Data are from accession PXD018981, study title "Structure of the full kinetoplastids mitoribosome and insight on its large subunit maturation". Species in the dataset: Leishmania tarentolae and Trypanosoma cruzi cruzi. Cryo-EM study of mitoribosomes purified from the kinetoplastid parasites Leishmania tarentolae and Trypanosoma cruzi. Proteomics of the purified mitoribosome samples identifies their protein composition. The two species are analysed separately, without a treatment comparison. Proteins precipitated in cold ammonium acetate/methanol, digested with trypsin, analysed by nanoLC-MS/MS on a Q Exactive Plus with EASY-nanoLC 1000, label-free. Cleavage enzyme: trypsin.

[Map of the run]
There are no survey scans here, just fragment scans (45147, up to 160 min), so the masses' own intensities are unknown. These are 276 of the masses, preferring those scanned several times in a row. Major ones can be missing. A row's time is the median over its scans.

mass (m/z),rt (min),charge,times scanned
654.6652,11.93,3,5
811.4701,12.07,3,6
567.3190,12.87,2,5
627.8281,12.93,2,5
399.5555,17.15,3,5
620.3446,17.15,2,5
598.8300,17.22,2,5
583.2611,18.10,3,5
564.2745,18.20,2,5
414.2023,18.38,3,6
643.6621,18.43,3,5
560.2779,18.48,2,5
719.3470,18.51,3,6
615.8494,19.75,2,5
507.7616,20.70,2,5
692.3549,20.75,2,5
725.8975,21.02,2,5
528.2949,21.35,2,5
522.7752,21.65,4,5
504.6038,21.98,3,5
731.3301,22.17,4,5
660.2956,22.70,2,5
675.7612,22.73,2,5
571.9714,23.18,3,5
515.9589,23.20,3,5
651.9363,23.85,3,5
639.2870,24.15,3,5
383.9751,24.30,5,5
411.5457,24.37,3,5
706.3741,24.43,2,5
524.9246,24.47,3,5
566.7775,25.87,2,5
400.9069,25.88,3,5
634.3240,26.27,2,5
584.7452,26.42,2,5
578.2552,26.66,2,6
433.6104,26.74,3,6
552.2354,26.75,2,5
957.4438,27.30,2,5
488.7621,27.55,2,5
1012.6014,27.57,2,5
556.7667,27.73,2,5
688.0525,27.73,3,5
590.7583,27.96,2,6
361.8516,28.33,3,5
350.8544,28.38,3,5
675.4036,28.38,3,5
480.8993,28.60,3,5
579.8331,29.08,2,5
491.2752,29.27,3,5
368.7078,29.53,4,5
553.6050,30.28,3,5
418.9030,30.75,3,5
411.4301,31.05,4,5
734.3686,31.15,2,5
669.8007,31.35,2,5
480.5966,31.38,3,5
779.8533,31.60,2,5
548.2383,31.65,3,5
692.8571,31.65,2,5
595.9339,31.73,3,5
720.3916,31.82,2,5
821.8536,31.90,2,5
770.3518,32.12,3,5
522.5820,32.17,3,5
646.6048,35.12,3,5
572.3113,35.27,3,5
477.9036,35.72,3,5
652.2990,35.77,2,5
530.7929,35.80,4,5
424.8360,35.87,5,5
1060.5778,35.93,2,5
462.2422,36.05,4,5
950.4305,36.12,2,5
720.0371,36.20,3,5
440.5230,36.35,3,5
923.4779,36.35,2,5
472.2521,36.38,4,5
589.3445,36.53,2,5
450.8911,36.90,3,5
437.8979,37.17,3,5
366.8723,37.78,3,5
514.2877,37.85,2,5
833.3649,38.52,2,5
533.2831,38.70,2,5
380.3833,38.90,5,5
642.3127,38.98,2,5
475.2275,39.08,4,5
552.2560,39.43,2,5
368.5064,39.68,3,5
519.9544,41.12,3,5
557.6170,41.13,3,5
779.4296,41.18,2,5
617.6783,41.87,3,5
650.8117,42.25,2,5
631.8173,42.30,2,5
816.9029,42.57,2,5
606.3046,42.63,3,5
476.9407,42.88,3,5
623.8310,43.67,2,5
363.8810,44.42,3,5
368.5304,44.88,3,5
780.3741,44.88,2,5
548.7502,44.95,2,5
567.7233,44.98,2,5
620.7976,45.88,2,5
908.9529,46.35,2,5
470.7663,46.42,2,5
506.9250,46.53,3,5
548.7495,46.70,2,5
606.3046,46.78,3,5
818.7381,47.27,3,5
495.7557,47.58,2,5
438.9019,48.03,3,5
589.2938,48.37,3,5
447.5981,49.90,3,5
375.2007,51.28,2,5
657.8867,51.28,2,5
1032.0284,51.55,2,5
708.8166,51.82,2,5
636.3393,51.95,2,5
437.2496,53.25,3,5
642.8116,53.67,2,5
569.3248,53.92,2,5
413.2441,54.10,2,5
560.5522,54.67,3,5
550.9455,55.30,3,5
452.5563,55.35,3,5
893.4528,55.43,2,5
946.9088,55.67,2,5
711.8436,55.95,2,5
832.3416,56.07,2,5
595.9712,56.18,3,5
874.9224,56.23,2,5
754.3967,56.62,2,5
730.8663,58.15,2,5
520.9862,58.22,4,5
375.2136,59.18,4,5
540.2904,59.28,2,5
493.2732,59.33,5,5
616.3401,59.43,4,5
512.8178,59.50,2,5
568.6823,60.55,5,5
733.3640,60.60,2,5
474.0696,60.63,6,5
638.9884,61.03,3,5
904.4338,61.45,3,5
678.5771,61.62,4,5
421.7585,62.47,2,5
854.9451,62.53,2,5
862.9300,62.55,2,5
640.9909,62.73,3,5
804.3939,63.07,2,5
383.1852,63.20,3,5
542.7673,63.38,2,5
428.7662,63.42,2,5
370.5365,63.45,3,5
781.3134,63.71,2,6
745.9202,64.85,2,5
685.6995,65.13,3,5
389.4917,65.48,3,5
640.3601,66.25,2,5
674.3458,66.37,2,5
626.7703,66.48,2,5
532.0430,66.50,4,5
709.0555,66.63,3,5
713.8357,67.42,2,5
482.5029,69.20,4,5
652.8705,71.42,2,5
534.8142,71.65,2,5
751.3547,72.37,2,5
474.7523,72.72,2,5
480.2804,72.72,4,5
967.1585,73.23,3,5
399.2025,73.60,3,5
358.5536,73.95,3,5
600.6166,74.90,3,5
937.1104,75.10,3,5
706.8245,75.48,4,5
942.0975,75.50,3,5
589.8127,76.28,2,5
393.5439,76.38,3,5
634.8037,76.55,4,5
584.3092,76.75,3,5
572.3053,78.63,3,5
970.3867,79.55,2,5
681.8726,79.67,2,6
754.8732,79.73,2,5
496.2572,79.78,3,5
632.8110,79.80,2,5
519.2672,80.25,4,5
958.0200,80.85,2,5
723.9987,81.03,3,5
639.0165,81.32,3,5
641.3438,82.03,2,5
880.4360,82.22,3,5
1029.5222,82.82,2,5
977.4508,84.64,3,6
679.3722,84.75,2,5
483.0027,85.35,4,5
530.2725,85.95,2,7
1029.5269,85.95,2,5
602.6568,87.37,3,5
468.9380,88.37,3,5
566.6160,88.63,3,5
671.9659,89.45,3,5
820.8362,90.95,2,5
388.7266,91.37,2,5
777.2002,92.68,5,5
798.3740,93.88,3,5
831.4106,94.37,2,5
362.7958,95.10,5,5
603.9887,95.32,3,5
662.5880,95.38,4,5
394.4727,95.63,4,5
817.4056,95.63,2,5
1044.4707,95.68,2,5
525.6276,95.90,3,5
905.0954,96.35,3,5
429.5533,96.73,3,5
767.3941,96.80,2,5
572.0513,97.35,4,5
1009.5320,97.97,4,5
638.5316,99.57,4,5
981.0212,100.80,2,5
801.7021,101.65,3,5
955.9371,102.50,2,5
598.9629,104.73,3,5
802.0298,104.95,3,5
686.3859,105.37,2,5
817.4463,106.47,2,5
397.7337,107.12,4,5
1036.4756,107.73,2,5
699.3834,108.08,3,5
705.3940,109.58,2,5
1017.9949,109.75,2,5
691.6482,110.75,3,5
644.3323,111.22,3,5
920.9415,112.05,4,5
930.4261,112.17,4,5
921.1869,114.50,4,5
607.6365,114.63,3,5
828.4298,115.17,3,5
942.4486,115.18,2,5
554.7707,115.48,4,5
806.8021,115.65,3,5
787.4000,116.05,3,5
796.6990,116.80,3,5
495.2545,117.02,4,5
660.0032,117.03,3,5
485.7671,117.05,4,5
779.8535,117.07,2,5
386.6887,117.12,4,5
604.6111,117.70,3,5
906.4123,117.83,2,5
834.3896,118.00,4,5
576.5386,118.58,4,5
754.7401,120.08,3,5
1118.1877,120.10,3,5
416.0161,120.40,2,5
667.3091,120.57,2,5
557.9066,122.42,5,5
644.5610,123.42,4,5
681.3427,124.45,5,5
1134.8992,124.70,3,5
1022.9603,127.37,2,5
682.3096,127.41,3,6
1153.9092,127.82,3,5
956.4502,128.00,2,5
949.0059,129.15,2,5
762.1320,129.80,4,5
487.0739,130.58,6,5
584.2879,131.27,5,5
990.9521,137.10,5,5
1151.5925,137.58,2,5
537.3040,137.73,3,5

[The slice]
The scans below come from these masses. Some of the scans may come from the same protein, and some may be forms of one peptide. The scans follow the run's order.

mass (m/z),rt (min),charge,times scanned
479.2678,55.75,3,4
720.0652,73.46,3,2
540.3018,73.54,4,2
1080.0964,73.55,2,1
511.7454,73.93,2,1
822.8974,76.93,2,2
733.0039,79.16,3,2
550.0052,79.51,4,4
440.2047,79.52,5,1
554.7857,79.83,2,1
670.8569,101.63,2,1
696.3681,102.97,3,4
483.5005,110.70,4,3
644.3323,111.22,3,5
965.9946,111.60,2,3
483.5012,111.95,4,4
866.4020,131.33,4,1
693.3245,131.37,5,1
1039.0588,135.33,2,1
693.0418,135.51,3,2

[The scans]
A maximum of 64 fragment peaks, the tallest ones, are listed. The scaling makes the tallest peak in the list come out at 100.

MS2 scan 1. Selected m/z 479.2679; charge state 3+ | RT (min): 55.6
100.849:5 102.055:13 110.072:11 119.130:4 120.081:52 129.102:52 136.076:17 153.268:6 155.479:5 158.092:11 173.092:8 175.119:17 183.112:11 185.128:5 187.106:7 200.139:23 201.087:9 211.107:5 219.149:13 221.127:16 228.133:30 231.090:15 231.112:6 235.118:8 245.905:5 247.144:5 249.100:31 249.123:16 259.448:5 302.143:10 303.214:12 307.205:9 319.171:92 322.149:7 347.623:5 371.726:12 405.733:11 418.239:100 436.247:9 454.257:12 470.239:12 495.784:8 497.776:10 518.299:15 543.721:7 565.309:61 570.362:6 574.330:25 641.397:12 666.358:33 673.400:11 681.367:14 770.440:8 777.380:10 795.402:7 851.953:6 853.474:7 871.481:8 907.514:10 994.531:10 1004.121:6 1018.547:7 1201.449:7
Sequences that fit:
- AKKELAETFVSGR (confident, 98%)
Protein: Uncharacterized protein (C3747_22g74, A0A2V2XCZ8, Trypanosoma cruzi)
Matched peaks: immonium E at 102.06, immonium F at 120.08, y1-NH3 at 158.09, internal AE-CO at 173.09, y1 at 175.12, b2-NH3 at 183.11, internal LA at 185.13, internal VS at 187.11, b2 at 200.14, internal AE at 201.09, internal FV-CO at 219.15, internal TF-CO at 221.13, internal TF-H2O at 231.11, internal FV at 247.14, internal TF at 249.12, y3-NH3 at 302.14, y3 at 319.17, y4 at 418.24, b8^2 at 436.25, y5 at 565.31, b5 at 570.36, b6 at 641.40, y6 at 666.36, b7 at 770.44, y7-H2O at 777.38, y7 at 795.40, b8-H2O at 853.47, b8 at 871.48, b9 at 1018.55

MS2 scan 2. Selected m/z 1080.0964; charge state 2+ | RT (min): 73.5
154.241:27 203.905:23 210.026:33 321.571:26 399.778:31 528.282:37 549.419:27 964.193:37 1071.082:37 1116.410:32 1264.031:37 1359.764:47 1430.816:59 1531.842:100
Sequences that fit:
- VAAAGSAVTAQSTKEIQEIKR isolated at M+1 (possible, 60%)
Protein: Uncharacterized protein (C3747_22g74, A0A2V2XCZ8, Trypanosoma cruzi), if the peptide is right
Matched peaks: b7 at 528.28, precursor-NH3^2 at 1071.08, y11 at 1359.76, y12 at 1430.82, y13 at 1531.84

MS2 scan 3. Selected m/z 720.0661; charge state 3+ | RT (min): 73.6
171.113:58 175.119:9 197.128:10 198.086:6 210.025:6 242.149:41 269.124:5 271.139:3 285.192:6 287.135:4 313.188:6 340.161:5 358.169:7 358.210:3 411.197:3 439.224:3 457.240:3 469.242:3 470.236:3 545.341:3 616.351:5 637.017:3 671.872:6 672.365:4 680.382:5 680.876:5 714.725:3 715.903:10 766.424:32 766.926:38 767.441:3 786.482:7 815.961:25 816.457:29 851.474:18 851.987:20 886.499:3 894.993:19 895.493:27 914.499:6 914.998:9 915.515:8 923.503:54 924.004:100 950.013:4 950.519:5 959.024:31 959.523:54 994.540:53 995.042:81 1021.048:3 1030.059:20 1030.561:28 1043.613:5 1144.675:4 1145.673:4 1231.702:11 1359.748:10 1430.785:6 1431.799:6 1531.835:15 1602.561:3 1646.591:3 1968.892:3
Sequences that fit:
- VAAAGSAVTAQSTKEIQEIKR (confident, 99%)
Protein: Uncharacterized protein (C3747_22g74, A0A2V2XCZ8, Trypanosoma cruzi)
Matched peaks: b2 at 171.11, y1 at 175.12, b3 at 242.15, internal AQS-H2O at 269.12, internal AAAG at 271.14, a4 at 285.19, internal AQS at 287.14, b4 at 313.19, b6-H2O at 439.22, b6 at 457.24, y4 at 545.34, y10^2 at 616.35, y11-NH3^2 at 671.87, y11^2 at 680.38, y12^2 at 715.90, y13^2 at 766.42, y13^2 13C at 766.93, y6 at 786.48, y14^2 at 815.96, y14^2 13C at 816.46, y15^2 at 851.47, y16^2 at 894.99, y16^2 13C at 895.49, y17-H2O^2 at 914.50, y17-NH3^2 at 915.00, y7 at 915.52, y17^2 at 923.50, y17^2 13C at 924.00, y18-H2O^2 at 950.01, y18-NH3^2 at 950.52, y18^2 at 959.02, y18^2 13C at 959.52, y19^2 at 994.54, y19^2 13C at 995.04, y20-H2O^2 at 1021.05, y20^2 at 1030.06, y20^2 13C at 1030.56, y8 at 1043.61, y9 at 1144.68, y9 13C at 1145.67, y10 at 1231.70, y11 at 1359.75, y12 at 1430.79, y12 13C at 1431.80, y13 at 1531.84

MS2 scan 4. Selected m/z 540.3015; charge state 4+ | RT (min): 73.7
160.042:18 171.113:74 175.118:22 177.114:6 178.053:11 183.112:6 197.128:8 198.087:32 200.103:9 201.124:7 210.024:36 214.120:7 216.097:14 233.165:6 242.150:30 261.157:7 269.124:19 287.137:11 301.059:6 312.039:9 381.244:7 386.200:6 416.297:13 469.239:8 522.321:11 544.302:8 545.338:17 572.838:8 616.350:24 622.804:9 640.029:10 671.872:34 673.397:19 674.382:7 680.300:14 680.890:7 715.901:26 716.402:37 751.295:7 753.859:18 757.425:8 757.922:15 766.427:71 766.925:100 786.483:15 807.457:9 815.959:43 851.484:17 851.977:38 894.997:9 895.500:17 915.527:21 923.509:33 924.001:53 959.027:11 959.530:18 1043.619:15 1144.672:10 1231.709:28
Same neutral mass as scan 3, in a different charge state and at about the same time. The peaks in common include scan 3's y10^2, y12^2, y13^2, y14^2, y15^2, y16^2, y17^2 and y18^2.
Sequences that fit:
- VAAAGSAVTAQSTKEIQEIKR (confident, 99%)
Protein: Uncharacterized protein (C3747_22g74, A0A2V2XCZ8, Trypanosoma cruzi)
Matched peaks: b2 at 171.11, y1 at 175.12, internal VT-H2O at 183.11, internal QS-H2O at 198.09, internal AQ at 200.10, internal VT at 201.12, internal AAA at 214.12, internal QS at 216.10, b3 at 242.15, internal AQS-H2O at 269.12, internal AQS at 287.14, y3 at 416.30, y8^2 at 522.32, y14^3 at 544.30, y4 at 545.34, y9^2 at 572.84, y10^2 at 616.35, y11-NH3^2 at 671.87, y5 at 673.40, y12^2 at 715.90, y12^2 13C at 716.40, y13-H2O^2 at 757.43, y13-NH3^2 at 757.92, y13^2 at 766.43, y13^2 13C at 766.93, y6 at 786.48, y14-NH3^2 at 807.46, y14^2 at 815.96, y15^2 at 851.48, y16^2 at 895.00, y16^2 13C at 895.50, y7 at 915.53, y17^2 at 923.51, y18^2 at 959.03, y18^2 13C at 959.53, y8 at 1043.62, y9 at 1144.67, y10 at 1231.71

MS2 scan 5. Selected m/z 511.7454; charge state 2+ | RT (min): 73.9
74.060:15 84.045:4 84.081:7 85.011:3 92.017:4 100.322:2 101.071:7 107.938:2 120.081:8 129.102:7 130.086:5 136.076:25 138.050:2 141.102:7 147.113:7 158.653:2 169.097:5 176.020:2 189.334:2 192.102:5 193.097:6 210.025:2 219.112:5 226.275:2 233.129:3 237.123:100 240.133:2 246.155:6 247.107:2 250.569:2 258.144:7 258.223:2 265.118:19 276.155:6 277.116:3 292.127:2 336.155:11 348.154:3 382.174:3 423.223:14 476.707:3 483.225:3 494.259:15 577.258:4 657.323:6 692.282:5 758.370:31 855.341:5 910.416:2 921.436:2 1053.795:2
Sequences that fit:
- TYTYAFEK (confident, 99%)
Protein: Uncharacterized protein (C3747_22g74, A0A2V2XCZ8, Trypanosoma cruzi)
Matched peaks: a1 at 74.06, immonium E-H2O at 84.05, immonium K-NH3 at 84.08, immonium F at 120.08, y1-H2O at 129.10, y1-NH3 at 130.09, immonium Y at 136.08, y1 at 147.11, internal AF at 219.11, a2 at 237.12, b2-H2O at 247.11, y2-H2O at 258.14, b2 at 265.12, y2 at 276.16, internal FE at 277.12, internal TYA at 336.16, b3-H2O at 348.15, internal YAF at 382.17, y3 at 423.22, internal TYAF at 483.23, y4 at 494.26, y5 at 657.32, y6 at 758.37, y7 at 921.44

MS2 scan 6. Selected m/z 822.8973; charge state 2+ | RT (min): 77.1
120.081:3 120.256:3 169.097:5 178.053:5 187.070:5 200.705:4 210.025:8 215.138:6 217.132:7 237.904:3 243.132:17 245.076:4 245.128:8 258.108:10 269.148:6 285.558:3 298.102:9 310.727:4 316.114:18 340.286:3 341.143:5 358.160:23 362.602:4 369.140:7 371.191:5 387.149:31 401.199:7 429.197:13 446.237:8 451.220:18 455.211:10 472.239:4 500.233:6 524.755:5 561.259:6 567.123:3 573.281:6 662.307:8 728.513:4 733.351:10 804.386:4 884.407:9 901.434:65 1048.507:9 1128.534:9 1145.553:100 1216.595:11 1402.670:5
Sequences that fit:
- IEDAAPFPAATDNNAK (confident, 99%)
Protein: Uncharacterized protein (C3747_22g74, A0A2V2XCZ8, Trypanosoma cruzi)
Matched peaks: immonium F at 120.08, internal AP at 169.10, internal DA at 187.07, a2 at 215.14, internal PF-CO at 217.13, b2 at 243.13, internal ED at 245.08, internal PF at 245.13, internal DAA at 258.11, internal EDA-H2O at 298.10, internal EDA at 316.11, b3 at 358.16, internal EDAA at 387.15, a4 at 401.20, b4 at 429.20, y4 at 446.24, y9^2 at 451.22, a5 at 472.24, b5 at 500.23, y10^2 at 524.76, y5 at 561.26, y11^2 at 573.28, y6 at 662.31, y7 at 733.35, y8 at 804.39, y9-NH3 at 884.41, y9 at 901.43, y10 at 1048.51, y11-NH3 at 1128.53, y11 at 1145.55, y12 at 1216.60, y14 at 1402.67

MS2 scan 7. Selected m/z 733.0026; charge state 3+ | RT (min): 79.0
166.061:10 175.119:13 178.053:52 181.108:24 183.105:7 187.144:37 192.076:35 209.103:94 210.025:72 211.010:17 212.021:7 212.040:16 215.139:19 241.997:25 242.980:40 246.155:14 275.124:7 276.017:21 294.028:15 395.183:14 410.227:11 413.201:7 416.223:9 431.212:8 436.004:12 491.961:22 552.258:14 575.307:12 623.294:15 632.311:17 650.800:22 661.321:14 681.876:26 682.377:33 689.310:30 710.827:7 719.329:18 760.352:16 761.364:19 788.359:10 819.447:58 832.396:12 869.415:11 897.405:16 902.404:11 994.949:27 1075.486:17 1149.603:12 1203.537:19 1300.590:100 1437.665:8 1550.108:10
Sequences that fit:
- AHWEVHHPGANEAEWAEAR (confident, 99%)
Protein: Uncharacterized protein (C3747_22g74, A0A2V2XCZ8, Trypanosoma cruzi)
Matched peaks: y1 at 175.12, a2 at 181.11, b2 at 209.10, y2 at 246.16, internal HH at 275.12, b3 at 395.18, internal HWEV at 552.26, b5 at 623.29, y5 at 632.31, y12^2 at 650.80, y13^2 at 719.33, b6 at 760.35, y6 at 761.36, y7 at 832.40, a7 at 869.42, b7 at 897.41, y17^2 at 994.95, y9 at 1075.49, y11 at 1203.54, y12 at 1300.59, y13 at 1437.67

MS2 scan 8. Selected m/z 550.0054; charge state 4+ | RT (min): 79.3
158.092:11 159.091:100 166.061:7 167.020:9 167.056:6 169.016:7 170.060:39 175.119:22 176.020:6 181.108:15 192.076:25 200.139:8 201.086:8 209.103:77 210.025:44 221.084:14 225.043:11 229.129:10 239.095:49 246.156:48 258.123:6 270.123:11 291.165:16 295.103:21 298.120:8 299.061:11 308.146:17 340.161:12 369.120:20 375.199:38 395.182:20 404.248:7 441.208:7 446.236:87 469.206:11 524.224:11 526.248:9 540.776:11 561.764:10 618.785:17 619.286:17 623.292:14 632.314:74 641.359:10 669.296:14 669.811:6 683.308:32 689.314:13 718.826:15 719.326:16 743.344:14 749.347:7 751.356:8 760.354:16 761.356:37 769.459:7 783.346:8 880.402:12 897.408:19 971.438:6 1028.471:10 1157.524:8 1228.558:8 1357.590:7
The same neutral mass as scan 7, at another charge and at about the same time. Shared peaks include scan 7's b5, b6, b7, y1, y2, y5, y6 and y13^2.
Sequences that fit:
- AHWEVHHPGANEAEWAEAR (confident, 99%)
Protein: Uncharacterized protein (C3747_22g74, A0A2V2XCZ8, Trypanosoma cruzi)
Matched peaks: y1-NH3 at 158.09, immonium W at 159.09, y1 at 175.12, a2 at 181.11, internal EA at 201.09, b2 at 209.10, y2-NH3 at 229.13, y2 at 246.16, internal WA at 258.12, y5-NH3^2 at 308.15, internal PGAN at 340.16, y3 at 375.20, b3 at 395.18, y4 at 446.24, internal PGANE at 469.21, b4 at 524.22, b9^2 at 526.25, b10^2 at 561.76, b11^2 at 618.79, b11^2 13C at 619.29, b5 at 623.29, y5 at 632.31, b12^2 at 683.31, b13^2 at 718.83, y13^2 at 719.33, y6-H2O at 743.34, b6 at 760.35, y6 at 761.36, b14^2 at 783.35, b7 at 897.41

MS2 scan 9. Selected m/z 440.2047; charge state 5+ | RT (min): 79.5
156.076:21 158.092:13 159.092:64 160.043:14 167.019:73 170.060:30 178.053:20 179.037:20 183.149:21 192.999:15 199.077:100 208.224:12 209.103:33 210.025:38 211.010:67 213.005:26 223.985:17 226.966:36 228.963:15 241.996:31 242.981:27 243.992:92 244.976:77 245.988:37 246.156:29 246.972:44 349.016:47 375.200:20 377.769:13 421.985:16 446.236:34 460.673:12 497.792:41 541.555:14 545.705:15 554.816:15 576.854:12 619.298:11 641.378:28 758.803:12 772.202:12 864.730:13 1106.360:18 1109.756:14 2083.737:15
The same neutral mass as scan 8, in a different charge state and at about the same time. Recurring here: that scan's b2, y2, y3 and y4.
Sequences that fit:
- AHWEVHHPGANEAEWAEAR (possible, 60%)
Protein: Uncharacterized protein (C3747_22g74, A0A2V2XCZ8, Trypanosoma cruzi), if the peptide is right
Matched peaks: y1-NH3 at 158.09, immonium W at 159.09, b2 at 209.10, y2 at 246.16, y3 at 375.20, y4 at 446.24

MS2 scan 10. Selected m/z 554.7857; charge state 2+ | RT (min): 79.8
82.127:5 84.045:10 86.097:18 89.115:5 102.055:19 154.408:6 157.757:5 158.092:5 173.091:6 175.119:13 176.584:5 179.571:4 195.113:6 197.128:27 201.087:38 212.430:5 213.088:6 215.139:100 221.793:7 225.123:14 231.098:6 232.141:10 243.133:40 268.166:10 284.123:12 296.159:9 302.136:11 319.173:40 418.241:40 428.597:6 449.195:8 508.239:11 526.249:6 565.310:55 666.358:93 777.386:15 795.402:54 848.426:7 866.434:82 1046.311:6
Relative to scan 1, the neutral mass is about 327.23 Da lighter. Shared peaks include that scan's y1, y3, y4, y5, y6 and y7. Shifted by that mass: that scan's b5 to 243.13 (b2 here).
Sequences that fit:
- ELAETFVSGR (confident, 99%)
Protein: Uncharacterized protein (C3747_22g74, A0A2V2XCZ8, Trypanosoma cruzi)
Matched peaks: immonium E-H2O at 84.05, immonium L/I at 86.10, a1 at 102.06, y1-NH3 at 158.09, internal AE-CO at 173.09, y1 at 175.12, internal AE at 201.09, internal ET-H2O at 213.09, a2 at 215.14, b2-H2O at 225.12, internal ET at 231.10, y2 at 232.14, b2 at 243.13, internal AET-H2O at 284.12, b3-H2O at 296.16, internal AET at 302.14, y3 at 319.17, y4 at 418.24, b5-H2O at 526.25, y5 at 565.31, y6 at 666.36, y7-H2O at 777.39, y7 at 795.40, y8-H2O at 848.43, y8 at 866.43

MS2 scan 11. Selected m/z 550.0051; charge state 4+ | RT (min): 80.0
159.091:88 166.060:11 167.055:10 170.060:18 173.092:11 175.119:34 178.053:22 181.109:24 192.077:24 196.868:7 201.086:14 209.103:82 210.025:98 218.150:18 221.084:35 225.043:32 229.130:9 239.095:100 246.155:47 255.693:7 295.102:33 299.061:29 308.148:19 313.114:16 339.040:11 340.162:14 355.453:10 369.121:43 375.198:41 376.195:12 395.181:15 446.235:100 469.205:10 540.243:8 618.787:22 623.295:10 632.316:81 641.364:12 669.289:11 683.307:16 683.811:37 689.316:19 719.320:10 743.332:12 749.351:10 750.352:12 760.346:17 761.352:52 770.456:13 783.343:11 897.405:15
The same precursor as scan 8. The peaks in common include scan 8's b14^2, y1, y2, y3, y4, y5, y6 and y13^2.
Sequences that fit:
- AHWEVHHPGANEAEWAEAR (confident, 99%)
Protein: Uncharacterized protein (C3747_22g74, A0A2V2XCZ8, Trypanosoma cruzi)
Matched peaks: immonium W at 159.09, internal EA-CO at 173.09, y1 at 175.12, a2 at 181.11, internal EA at 201.09, b2 at 209.10, y2-NH3 at 229.13, y2 at 246.16, y5-NH3^2 at 308.15, internal PGAN at 340.16, y3 at 375.20, b3 at 395.18, y4 at 446.24, internal PGANE at 469.21, internal PGANEA at 540.24, b11^2 at 618.79, b5 at 623.30, y5 at 632.32, b12^2 at 683.31, y13^2 at 719.32, b6 at 760.35, y6 at 761.35, b14^2 at 783.34, b7 at 897.41

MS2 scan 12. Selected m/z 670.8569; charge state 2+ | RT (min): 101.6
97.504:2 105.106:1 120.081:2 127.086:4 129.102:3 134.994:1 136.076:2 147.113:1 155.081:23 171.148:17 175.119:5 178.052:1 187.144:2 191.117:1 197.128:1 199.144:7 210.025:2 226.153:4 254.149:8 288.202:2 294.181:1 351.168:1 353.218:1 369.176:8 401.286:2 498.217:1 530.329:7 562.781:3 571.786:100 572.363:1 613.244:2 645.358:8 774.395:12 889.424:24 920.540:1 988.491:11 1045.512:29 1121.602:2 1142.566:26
Sequences that fit:
- VVPGVDEDELLR (confident, 99%)
Protein: Uncharacterized protein (C3747_22g74, A0A2V2XCZ8, Trypanosoma cruzi)
Matched peaks: internal PG-CO at 127.09, internal PG at 155.08, a2 at 171.15, y1 at 175.12, internal VP at 197.13, b2 at 199.14, internal VPG at 254.15, y2 at 288.20, b4 at 353.22, internal PGVD at 369.18, y3 at 401.29, internal PGVDE at 498.22, y4 at 530.33, y10-H2O^2 at 562.78, y10^2 at 571.79, internal PGVDED at 613.24, y5 at 645.36, y6 at 774.40, y7 at 889.42, y8 at 988.49, y9 at 1045.51, y10 at 1142.57

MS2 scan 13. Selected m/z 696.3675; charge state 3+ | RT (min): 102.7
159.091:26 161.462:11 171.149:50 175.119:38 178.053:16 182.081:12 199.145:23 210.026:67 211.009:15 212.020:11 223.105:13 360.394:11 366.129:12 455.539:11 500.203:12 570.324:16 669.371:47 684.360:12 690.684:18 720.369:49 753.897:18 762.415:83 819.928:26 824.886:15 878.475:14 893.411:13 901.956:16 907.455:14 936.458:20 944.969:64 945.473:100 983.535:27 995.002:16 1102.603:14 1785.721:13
Sequences that fit:
- VVSYDWPTPHFDALKRR (probable, 90%)
Protein: Uncharacterized protein (C3747_22g74, A0A2V2XCZ8, Trypanosoma cruzi)
Matched peaks: immonium W at 159.09, a2 at 171.15, y1 at 175.12, b2 at 199.15, internal SYD at 366.13, y9^2 at 570.32, y11^2 at 669.37, precursor-NH3^3 at 690.68, y12-NH3^2 at 753.90, y12^2 at 762.42, y13^2 at 819.93, y15-NH3^2 at 936.46, y15^2 at 944.97, y15^2 13C at 945.47

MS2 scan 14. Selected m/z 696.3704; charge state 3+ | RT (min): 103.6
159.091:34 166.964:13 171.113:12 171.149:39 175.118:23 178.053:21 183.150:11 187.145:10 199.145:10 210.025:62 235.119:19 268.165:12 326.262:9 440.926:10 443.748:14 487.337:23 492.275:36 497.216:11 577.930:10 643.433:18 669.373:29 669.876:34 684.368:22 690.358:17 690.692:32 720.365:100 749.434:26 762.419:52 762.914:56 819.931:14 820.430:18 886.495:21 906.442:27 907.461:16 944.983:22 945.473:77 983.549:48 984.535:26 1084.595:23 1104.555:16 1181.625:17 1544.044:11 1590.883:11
Sequences that fit:
- RVVSYDWPTPHFDALKR (probable, 90%)
Protein: Uncharacterized protein (C3747_22g74, A0A2V2XCZ8, Trypanosoma cruzi)
Matched peaks: immonium W at 159.09, internal VV-CO at 171.15, y1 at 175.12, internal VV at 199.15, internal PH at 235.12, y7^2 at 443.75, y4 at 487.34, y8^2 at 492.28, internal PHFD at 497.22, y11^2 at 684.37, precursor-H2O^3 at 690.36, precursor-NH3^3 at 690.69, b6 at 720.37, y6 at 749.43, y7 at 886.50, b7 at 906.44, y15-H2O^2 at 907.46, y8 at 983.55, y9 at 1084.60, b9 at 1104.56, y10 at 1181.63

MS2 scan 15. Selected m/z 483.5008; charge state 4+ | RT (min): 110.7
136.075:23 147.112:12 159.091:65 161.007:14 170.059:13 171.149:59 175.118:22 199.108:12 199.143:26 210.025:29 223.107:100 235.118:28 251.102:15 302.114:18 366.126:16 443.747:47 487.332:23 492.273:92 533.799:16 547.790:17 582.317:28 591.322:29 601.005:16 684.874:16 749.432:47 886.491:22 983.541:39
Against scan 13, the neutral mass is about 156.11 Da lighter. Shared peaks include that scan's b2 and y1. Moved by the same mass, divided by the ion's charge: scan 13's y9^2 to 492.27 (y8^2 here), y11^2 to 591.32 (y10^2 here).
Sequences that fit:
- VVSYDWPTPHFDALKR (probable, 90%)
Protein: Uncharacterized protein (C3747_22g74, A0A2V2XCZ8, Trypanosoma cruzi)
Matched peaks: immonium Y at 136.08, immonium W at 159.09, a2 at 171.15, y1 at 175.12, internal PT at 199.11, b2 at 199.14, internal SY-CO at 223.11, internal PH at 235.12, internal SY at 251.10, internal DW at 302.11, internal SYD at 366.13, y7^2 at 443.75, y4 at 487.33, y8^2 at 492.27, y9-H2O^2 at 533.80, y10-H2O^2 at 582.32, y10^2 at 591.32, y6 at 749.43, y7 at 886.49, y8 at 983.54

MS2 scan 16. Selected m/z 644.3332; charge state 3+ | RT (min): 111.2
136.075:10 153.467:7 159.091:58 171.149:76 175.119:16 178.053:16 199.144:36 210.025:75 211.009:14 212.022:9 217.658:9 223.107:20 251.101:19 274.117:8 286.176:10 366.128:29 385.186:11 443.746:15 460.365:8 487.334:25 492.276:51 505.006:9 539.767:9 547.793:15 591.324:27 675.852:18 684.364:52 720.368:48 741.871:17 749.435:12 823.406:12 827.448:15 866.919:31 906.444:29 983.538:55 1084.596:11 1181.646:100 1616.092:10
Same neutral mass as scan 15, in a different charge state. Shared peaks include that scan's b2, y1, y4, y6, y7^2, y8, y8^2 and y10^2.
Sequences that fit:
- VVSYDWPTPHFDALKR (confident, 99%)
Protein: Uncharacterized protein (C3747_22g74, A0A2V2XCZ8, Trypanosoma cruzi)
Matched peaks: immonium Y at 136.08, immonium W at 159.09, a2 at 171.15, y1 at 175.12, b2 at 199.14, internal SY-CO at 223.11, internal SY at 251.10, b3 at 286.18, internal SYD at 366.13, internal WPT at 385.19, y7^2 at 443.75, y4 at 487.33, y8^2 at 492.28, y10^2 at 591.32, y11-NH3^2 at 675.85, y11^2 at 684.36, y12^2 at 741.87, y6 at 749.44, y13^2 at 823.41, y14^2 at 866.92, y8 at 983.54, y9 at 1084.60, y10 at 1181.65

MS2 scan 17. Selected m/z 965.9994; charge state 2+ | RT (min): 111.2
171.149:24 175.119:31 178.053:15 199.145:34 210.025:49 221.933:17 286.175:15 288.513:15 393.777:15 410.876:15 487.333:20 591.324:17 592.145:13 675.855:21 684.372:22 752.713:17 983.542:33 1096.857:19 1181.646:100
The same neutral mass as scan 16, at another charge and at about the same time. Recurring here: that scan's b2, b3, y1, y4, y8, y10, y10^2 and y11^2.
Sequences that fit:
- VVSYDWPTPHFDALKR (probable, 90%)
Protein: Uncharacterized protein (C3747_22g74, A0A2V2XCZ8, Trypanosoma cruzi)
Matched peaks: a2 at 171.15, y1 at 175.12, b2 at 199.15, b3 at 286.18, y4 at 487.33, y10^2 at 591.32, y11-NH3^2 at 675.86, y11^2 at 684.37, y8 at 983.54, y10 at 1181.65

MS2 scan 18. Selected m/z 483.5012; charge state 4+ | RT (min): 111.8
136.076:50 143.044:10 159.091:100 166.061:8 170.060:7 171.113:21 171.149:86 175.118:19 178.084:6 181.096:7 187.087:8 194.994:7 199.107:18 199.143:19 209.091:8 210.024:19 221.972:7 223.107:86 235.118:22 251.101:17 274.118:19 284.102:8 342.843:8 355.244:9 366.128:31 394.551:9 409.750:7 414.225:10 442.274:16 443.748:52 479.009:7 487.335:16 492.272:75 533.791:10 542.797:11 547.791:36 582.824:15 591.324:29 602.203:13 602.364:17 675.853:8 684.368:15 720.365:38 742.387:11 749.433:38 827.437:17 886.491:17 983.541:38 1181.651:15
Same precursor as scan 15. Recurring here: scan 15's y1, y4, y6, y7, y7^2, y8, y8^2 and y10^2.
Sequences that fit:
- VVSYDWPTPHFDALKR (confident, 99%)
Protein: Uncharacterized protein (C3747_22g74, A0A2V2XCZ8, Trypanosoma cruzi)
Matched peaks: immonium Y at 136.08, immonium W at 159.09, internal PT-CO at 171.11, a2 at 171.15, y1 at 175.12, internal PT-H2O at 181.10, internal PT at 199.11, b2 at 199.14, internal SY-CO at 223.11, internal PH at 235.12, internal SY at 251.10, internal SYD at 366.13, y10^3 at 394.55, y7^2 at 443.75, y4 at 487.34, y8^2 at 492.27, y9-H2O^2 at 533.79, y9^2 at 542.80, y10^2 at 591.32, y5 at 602.36, y11-NH3^2 at 675.85, y11^2 at 684.37, y6 at 749.43, y7 at 886.49, y8 at 983.54, y10 at 1181.65

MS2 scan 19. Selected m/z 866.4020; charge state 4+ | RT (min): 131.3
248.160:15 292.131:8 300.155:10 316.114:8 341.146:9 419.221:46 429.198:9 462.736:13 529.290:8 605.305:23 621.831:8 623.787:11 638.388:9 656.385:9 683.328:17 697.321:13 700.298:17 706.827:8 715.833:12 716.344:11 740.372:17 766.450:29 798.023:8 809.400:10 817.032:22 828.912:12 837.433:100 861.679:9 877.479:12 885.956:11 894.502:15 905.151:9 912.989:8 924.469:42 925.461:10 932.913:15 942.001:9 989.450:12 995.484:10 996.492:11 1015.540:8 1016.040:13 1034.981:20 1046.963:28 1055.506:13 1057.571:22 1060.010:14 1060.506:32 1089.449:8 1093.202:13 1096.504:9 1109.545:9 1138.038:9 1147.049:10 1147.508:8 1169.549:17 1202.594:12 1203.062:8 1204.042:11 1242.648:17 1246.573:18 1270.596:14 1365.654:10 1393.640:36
Sequences that fit:
- AMEKEREWWFPNEMLDVTNMSPGSNHGLR isolated at M+1 (probable, 90%)
Protein: Uncharacterized protein (C3747_22g74, A0A2V2XCZ8, Trypanosoma cruzi)
Matched peaks: internal PNE at 341.15, y8^2 at 419.22, b7-NH3^2 at 429.20, y9^2 at 462.74, b9^2 at 623.79, b10^2 at 697.32, internal PNEMLD at 700.30, y7 at 740.37, y8 at 837.43, y9 at 924.47, b14^2 at 932.91, b15^2 at 989.45, y19^2 at 1034.98, b16^2 at 1046.96, y10 at 1055.51, b17^2 at 1096.50, y11 at 1169.55, b19^2 at 1204.04, b9 at 1246.57, y12 at 1270.60, b10 at 1393.64

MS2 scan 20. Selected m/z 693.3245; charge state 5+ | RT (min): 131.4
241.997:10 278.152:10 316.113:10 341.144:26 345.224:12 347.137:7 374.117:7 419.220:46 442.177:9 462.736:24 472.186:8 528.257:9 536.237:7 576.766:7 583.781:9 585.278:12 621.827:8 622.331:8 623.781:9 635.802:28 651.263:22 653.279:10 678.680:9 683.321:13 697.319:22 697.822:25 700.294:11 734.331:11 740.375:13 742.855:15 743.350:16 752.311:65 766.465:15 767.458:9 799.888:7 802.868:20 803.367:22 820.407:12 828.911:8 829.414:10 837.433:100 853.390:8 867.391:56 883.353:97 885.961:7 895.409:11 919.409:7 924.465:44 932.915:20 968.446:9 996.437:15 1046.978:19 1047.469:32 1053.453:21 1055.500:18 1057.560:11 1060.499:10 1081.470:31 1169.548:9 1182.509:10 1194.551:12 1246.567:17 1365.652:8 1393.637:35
Sequences that fit:
- AMEKEREWWFPNEMLDVTNMSPGSNHGLR isolated at M+1 (confident, 99%)
Protein: Uncharacterized protein (C3747_22g74, A0A2V2XCZ8, Trypanosoma cruzi)
Matched peaks: internal PNE at 341.14, y3 at 345.22, internal TNM at 347.14, y8^2 at 419.22, y9^2 at 462.74, internal PNEM at 472.19, y10^2 at 528.26, y11-NH3^2 at 576.77, y11^2 at 585.28, b9^2 at 623.78, y12^2 at 635.80, b10^2 at 697.32, b10^2 13C at 697.82, internal PNEMLD at 700.29, y14-NH3^2 at 734.33, y7 at 740.38, y14^2 at 742.86, y14^2 13C at 743.35, b12^2 at 802.87, b12^2 13C at 803.37, y8-NH3 at 820.41, y8 at 837.43, b13^2 at 867.39, y9 at 924.47, b14^2 at 932.92, y10 at 1055.50, y11 at 1169.55, b9 at 1246.57, b10 at 1393.64

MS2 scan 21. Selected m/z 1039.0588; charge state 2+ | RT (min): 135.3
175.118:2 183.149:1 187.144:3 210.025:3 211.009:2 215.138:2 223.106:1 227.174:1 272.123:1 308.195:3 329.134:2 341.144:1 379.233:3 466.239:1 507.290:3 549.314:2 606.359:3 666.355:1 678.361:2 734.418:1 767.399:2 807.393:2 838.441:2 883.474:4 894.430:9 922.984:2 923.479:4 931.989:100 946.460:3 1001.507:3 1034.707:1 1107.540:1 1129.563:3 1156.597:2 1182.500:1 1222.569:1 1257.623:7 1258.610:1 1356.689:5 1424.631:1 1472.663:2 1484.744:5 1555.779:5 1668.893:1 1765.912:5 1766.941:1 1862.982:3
Sequences that fit:
- TIPPLAQVQQYATSLYQR (confident, 99%)
Protein: Uncharacterized protein (C3747_22g74, A0A2V2XCZ8, Trypanosoma cruzi)
Matched peaks: y1 at 175.12, a2 at 187.14, b2 at 215.14, internal IPP at 308.20, internal PPLA at 379.23, y3 at 466.24, internal PPLAQ at 507.29, internal PPLAQV at 606.36, y5 at 666.36, y6 at 767.40, y7 at 838.44, y15^2 at 883.47, y16-H2O^2 at 922.98, y16-NH3^2 at 923.48, y16^2 at 931.99, y8 at 1001.51, y9 at 1129.56, y10 at 1257.62, y11 at 1356.69, y12 at 1484.74, y13 at 1555.78, y15 at 1765.91, y16 at 1862.98

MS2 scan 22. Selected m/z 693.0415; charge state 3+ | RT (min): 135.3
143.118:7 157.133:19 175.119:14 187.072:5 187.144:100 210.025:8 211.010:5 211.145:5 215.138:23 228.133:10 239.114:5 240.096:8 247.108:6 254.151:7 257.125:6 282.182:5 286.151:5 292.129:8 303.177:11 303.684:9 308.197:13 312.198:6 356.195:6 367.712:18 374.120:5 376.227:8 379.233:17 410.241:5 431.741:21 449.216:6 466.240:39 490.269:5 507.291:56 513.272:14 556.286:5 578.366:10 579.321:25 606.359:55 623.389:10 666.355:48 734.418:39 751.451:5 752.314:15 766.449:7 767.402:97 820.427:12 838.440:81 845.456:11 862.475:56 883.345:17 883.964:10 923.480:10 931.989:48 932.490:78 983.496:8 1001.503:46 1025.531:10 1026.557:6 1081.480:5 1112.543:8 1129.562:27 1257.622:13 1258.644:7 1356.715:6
The same neutral mass as scan 21, in a different charge state and at about the same time. The peaks in common include scan 21's y3, y5, y6, y7, y8, y9, y10 and y16^2.
Sequences that fit:
- TIPPLAQVQQYATSLYQR (confident, 99%)
Protein: Uncharacterized protein (C3747_22g74, A0A2V2XCZ8, Trypanosoma cruzi)
Matched peaks: y1 at 175.12, a2 at 187.14, internal IP at 211.15, b2 at 215.14, internal QV at 228.13, internal QQ at 257.13, internal PLA at 282.18, y2-NH3 at 286.15, internal QY at 292.13, y2 at 303.18, internal IPP at 308.20, internal QVQ at 356.20, internal PPLA at 379.23, internal PLAQ at 410.24, y3-NH3 at 449.22, y3 at 466.24, internal PPLAQ at 507.29, y4 at 579.32, internal PPLAQV at 606.36, y5 at 666.36, y6 at 767.40, y7-H2O at 820.43, y7 at 838.44, y16-NH3^2 at 923.48, y16^2 at 931.99, y16^2 13C at 932.49, y8-H2O at 983.50, y8 at 1001.50, y9-NH3 at 1112.54, y9 at 1129.56, y10 at 1257.62

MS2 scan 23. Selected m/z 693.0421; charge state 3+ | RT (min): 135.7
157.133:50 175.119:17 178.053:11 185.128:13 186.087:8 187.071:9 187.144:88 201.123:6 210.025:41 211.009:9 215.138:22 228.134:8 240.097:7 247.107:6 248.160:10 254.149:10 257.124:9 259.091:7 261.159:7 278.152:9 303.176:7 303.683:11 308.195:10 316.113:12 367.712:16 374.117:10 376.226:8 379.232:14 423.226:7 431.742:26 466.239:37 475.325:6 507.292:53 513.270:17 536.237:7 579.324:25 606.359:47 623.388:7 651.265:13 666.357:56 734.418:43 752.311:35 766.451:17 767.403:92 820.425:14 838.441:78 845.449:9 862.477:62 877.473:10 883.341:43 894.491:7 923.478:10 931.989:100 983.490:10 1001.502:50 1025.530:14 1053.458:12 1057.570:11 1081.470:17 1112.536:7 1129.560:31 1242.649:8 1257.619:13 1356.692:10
Same neutral mass as scan 21, at another charge and at about the same time. Recurring here: scan 21's y5, y6, y7, y8, y9, y10, y11 and y16^2.
Sequences that fit:
- TIPPLAQVQQYATSLYQR (confident, 99%)
Protein: Uncharacterized protein (C3747_22g74, A0A2V2XCZ8, Trypanosoma cruzi)
Matched peaks: internal LA-CO at 157.13, y1 at 175.12, internal LA at 185.13, a2 at 187.14, internal SL at 201.12, b2 at 215.14, internal QV at 228.13, internal QQ at 257.12, y2 at 303.18, internal IPP at 308.20, internal PPLA at 379.23, y3 at 466.24, internal PPLAQ at 507.29, y4 at 579.32, internal PPLAQV at 606.36, y5 at 666.36, y6 at 767.40, y7-H2O at 820.43, y7 at 838.44, y16-NH3^2 at 923.48, y16^2 at 931.99, y8-H2O at 983.49, y8 at 1001.50, y9-NH3 at 1112.54, y9 at 1129.56, y10 at 1257.62, y11 at 1356.69

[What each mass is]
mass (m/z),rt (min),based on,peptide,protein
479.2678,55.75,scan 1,AKKELAETFVSGR,Uncharacterized protein (A0A2V2XCZ8)
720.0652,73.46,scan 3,VAAAGSAVTAQSTKEIQEIKR,Uncharacterized protein (A0A2V2XCZ8)
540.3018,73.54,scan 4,VAAAGSAVTAQSTKEIQEIKR,Uncharacterized protein (A0A2V2XCZ8)
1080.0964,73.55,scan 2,VAAAGSAVTAQSTKEIQEIKR isolated at M+1 (uncertain),"Uncharacterized protein (A0A2V2XCZ8), if the peptide is right"
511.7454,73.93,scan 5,TYTYAFEK,Uncharacterized protein (A0A2V2XCZ8)
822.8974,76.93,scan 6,IEDAAPFPAATDNNAK,Uncharacterized protein (A0A2V2XCZ8)
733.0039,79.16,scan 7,AHWEVHHPGANEAEWAEAR,Uncharacterized protein (A0A2V2XCZ8)
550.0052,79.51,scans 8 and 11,AHWEVHHPGANEAEWAEAR,Uncharacterized protein (A0A2V2XCZ8)
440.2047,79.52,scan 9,AHWEVHHPGANEAEWAEAR (uncertain),"Uncharacterized protein (A0A2V2XCZ8), if the peptide is right"
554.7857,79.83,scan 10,ELAETFVSGR,Uncharacterized protein (A0A2V2XCZ8)
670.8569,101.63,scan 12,VVPGVDEDELLR,Uncharacterized protein (A0A2V2XCZ8)
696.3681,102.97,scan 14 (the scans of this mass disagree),RVVSYDWPTPHFDALKR,Uncharacterized protein (A0A2V2XCZ8)
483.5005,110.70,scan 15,VVSYDWPTPHFDALKR,Uncharacterized protein (A0A2V2XCZ8)
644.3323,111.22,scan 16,VVSYDWPTPHFDALKR,Uncharacterized protein (A0A2V2XCZ8)
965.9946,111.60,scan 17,VVSYDWPTPHFDALKR,Uncharacterized protein (A0A2V2XCZ8)
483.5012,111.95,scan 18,VVSYDWPTPHFDALKR,Uncharacterized protein (A0A2V2XCZ8)
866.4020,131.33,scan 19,AMEKEREWWFPNEMLDVTNMSPGSNHGLR isolated at M+1,Uncharacterized protein (A0A2V2XCZ8)
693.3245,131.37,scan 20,AMEKEREWWFPNEMLDVTNMSPGSNHGLR isolated at M+1,Uncharacterized protein (A0A2V2XCZ8)
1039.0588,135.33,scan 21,TIPPLAQVQQYATSLYQR,Uncharacterized protein (A0A2V2XCZ8)
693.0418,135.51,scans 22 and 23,TIPPLAQVQQYATSLYQR,Uncharacterized protein (A0A2V2XCZ8)

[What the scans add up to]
- Scans 1, 3, 4, 5, 6, 7, 8, 10, 11, 12, 13, 14, 15, 16, 17, 18, 19, 20, 21, 22 and 23: 12 peptides of Uncharacterized protein (C3747_22g74, A0A2V2XCZ8, Trypanosoma cruzi). These scans cover residues 625-663, 700-733, 908-926, 933-961 and 1073-1105 of its 1152 residues. Scans 2 and 9 may belong here too.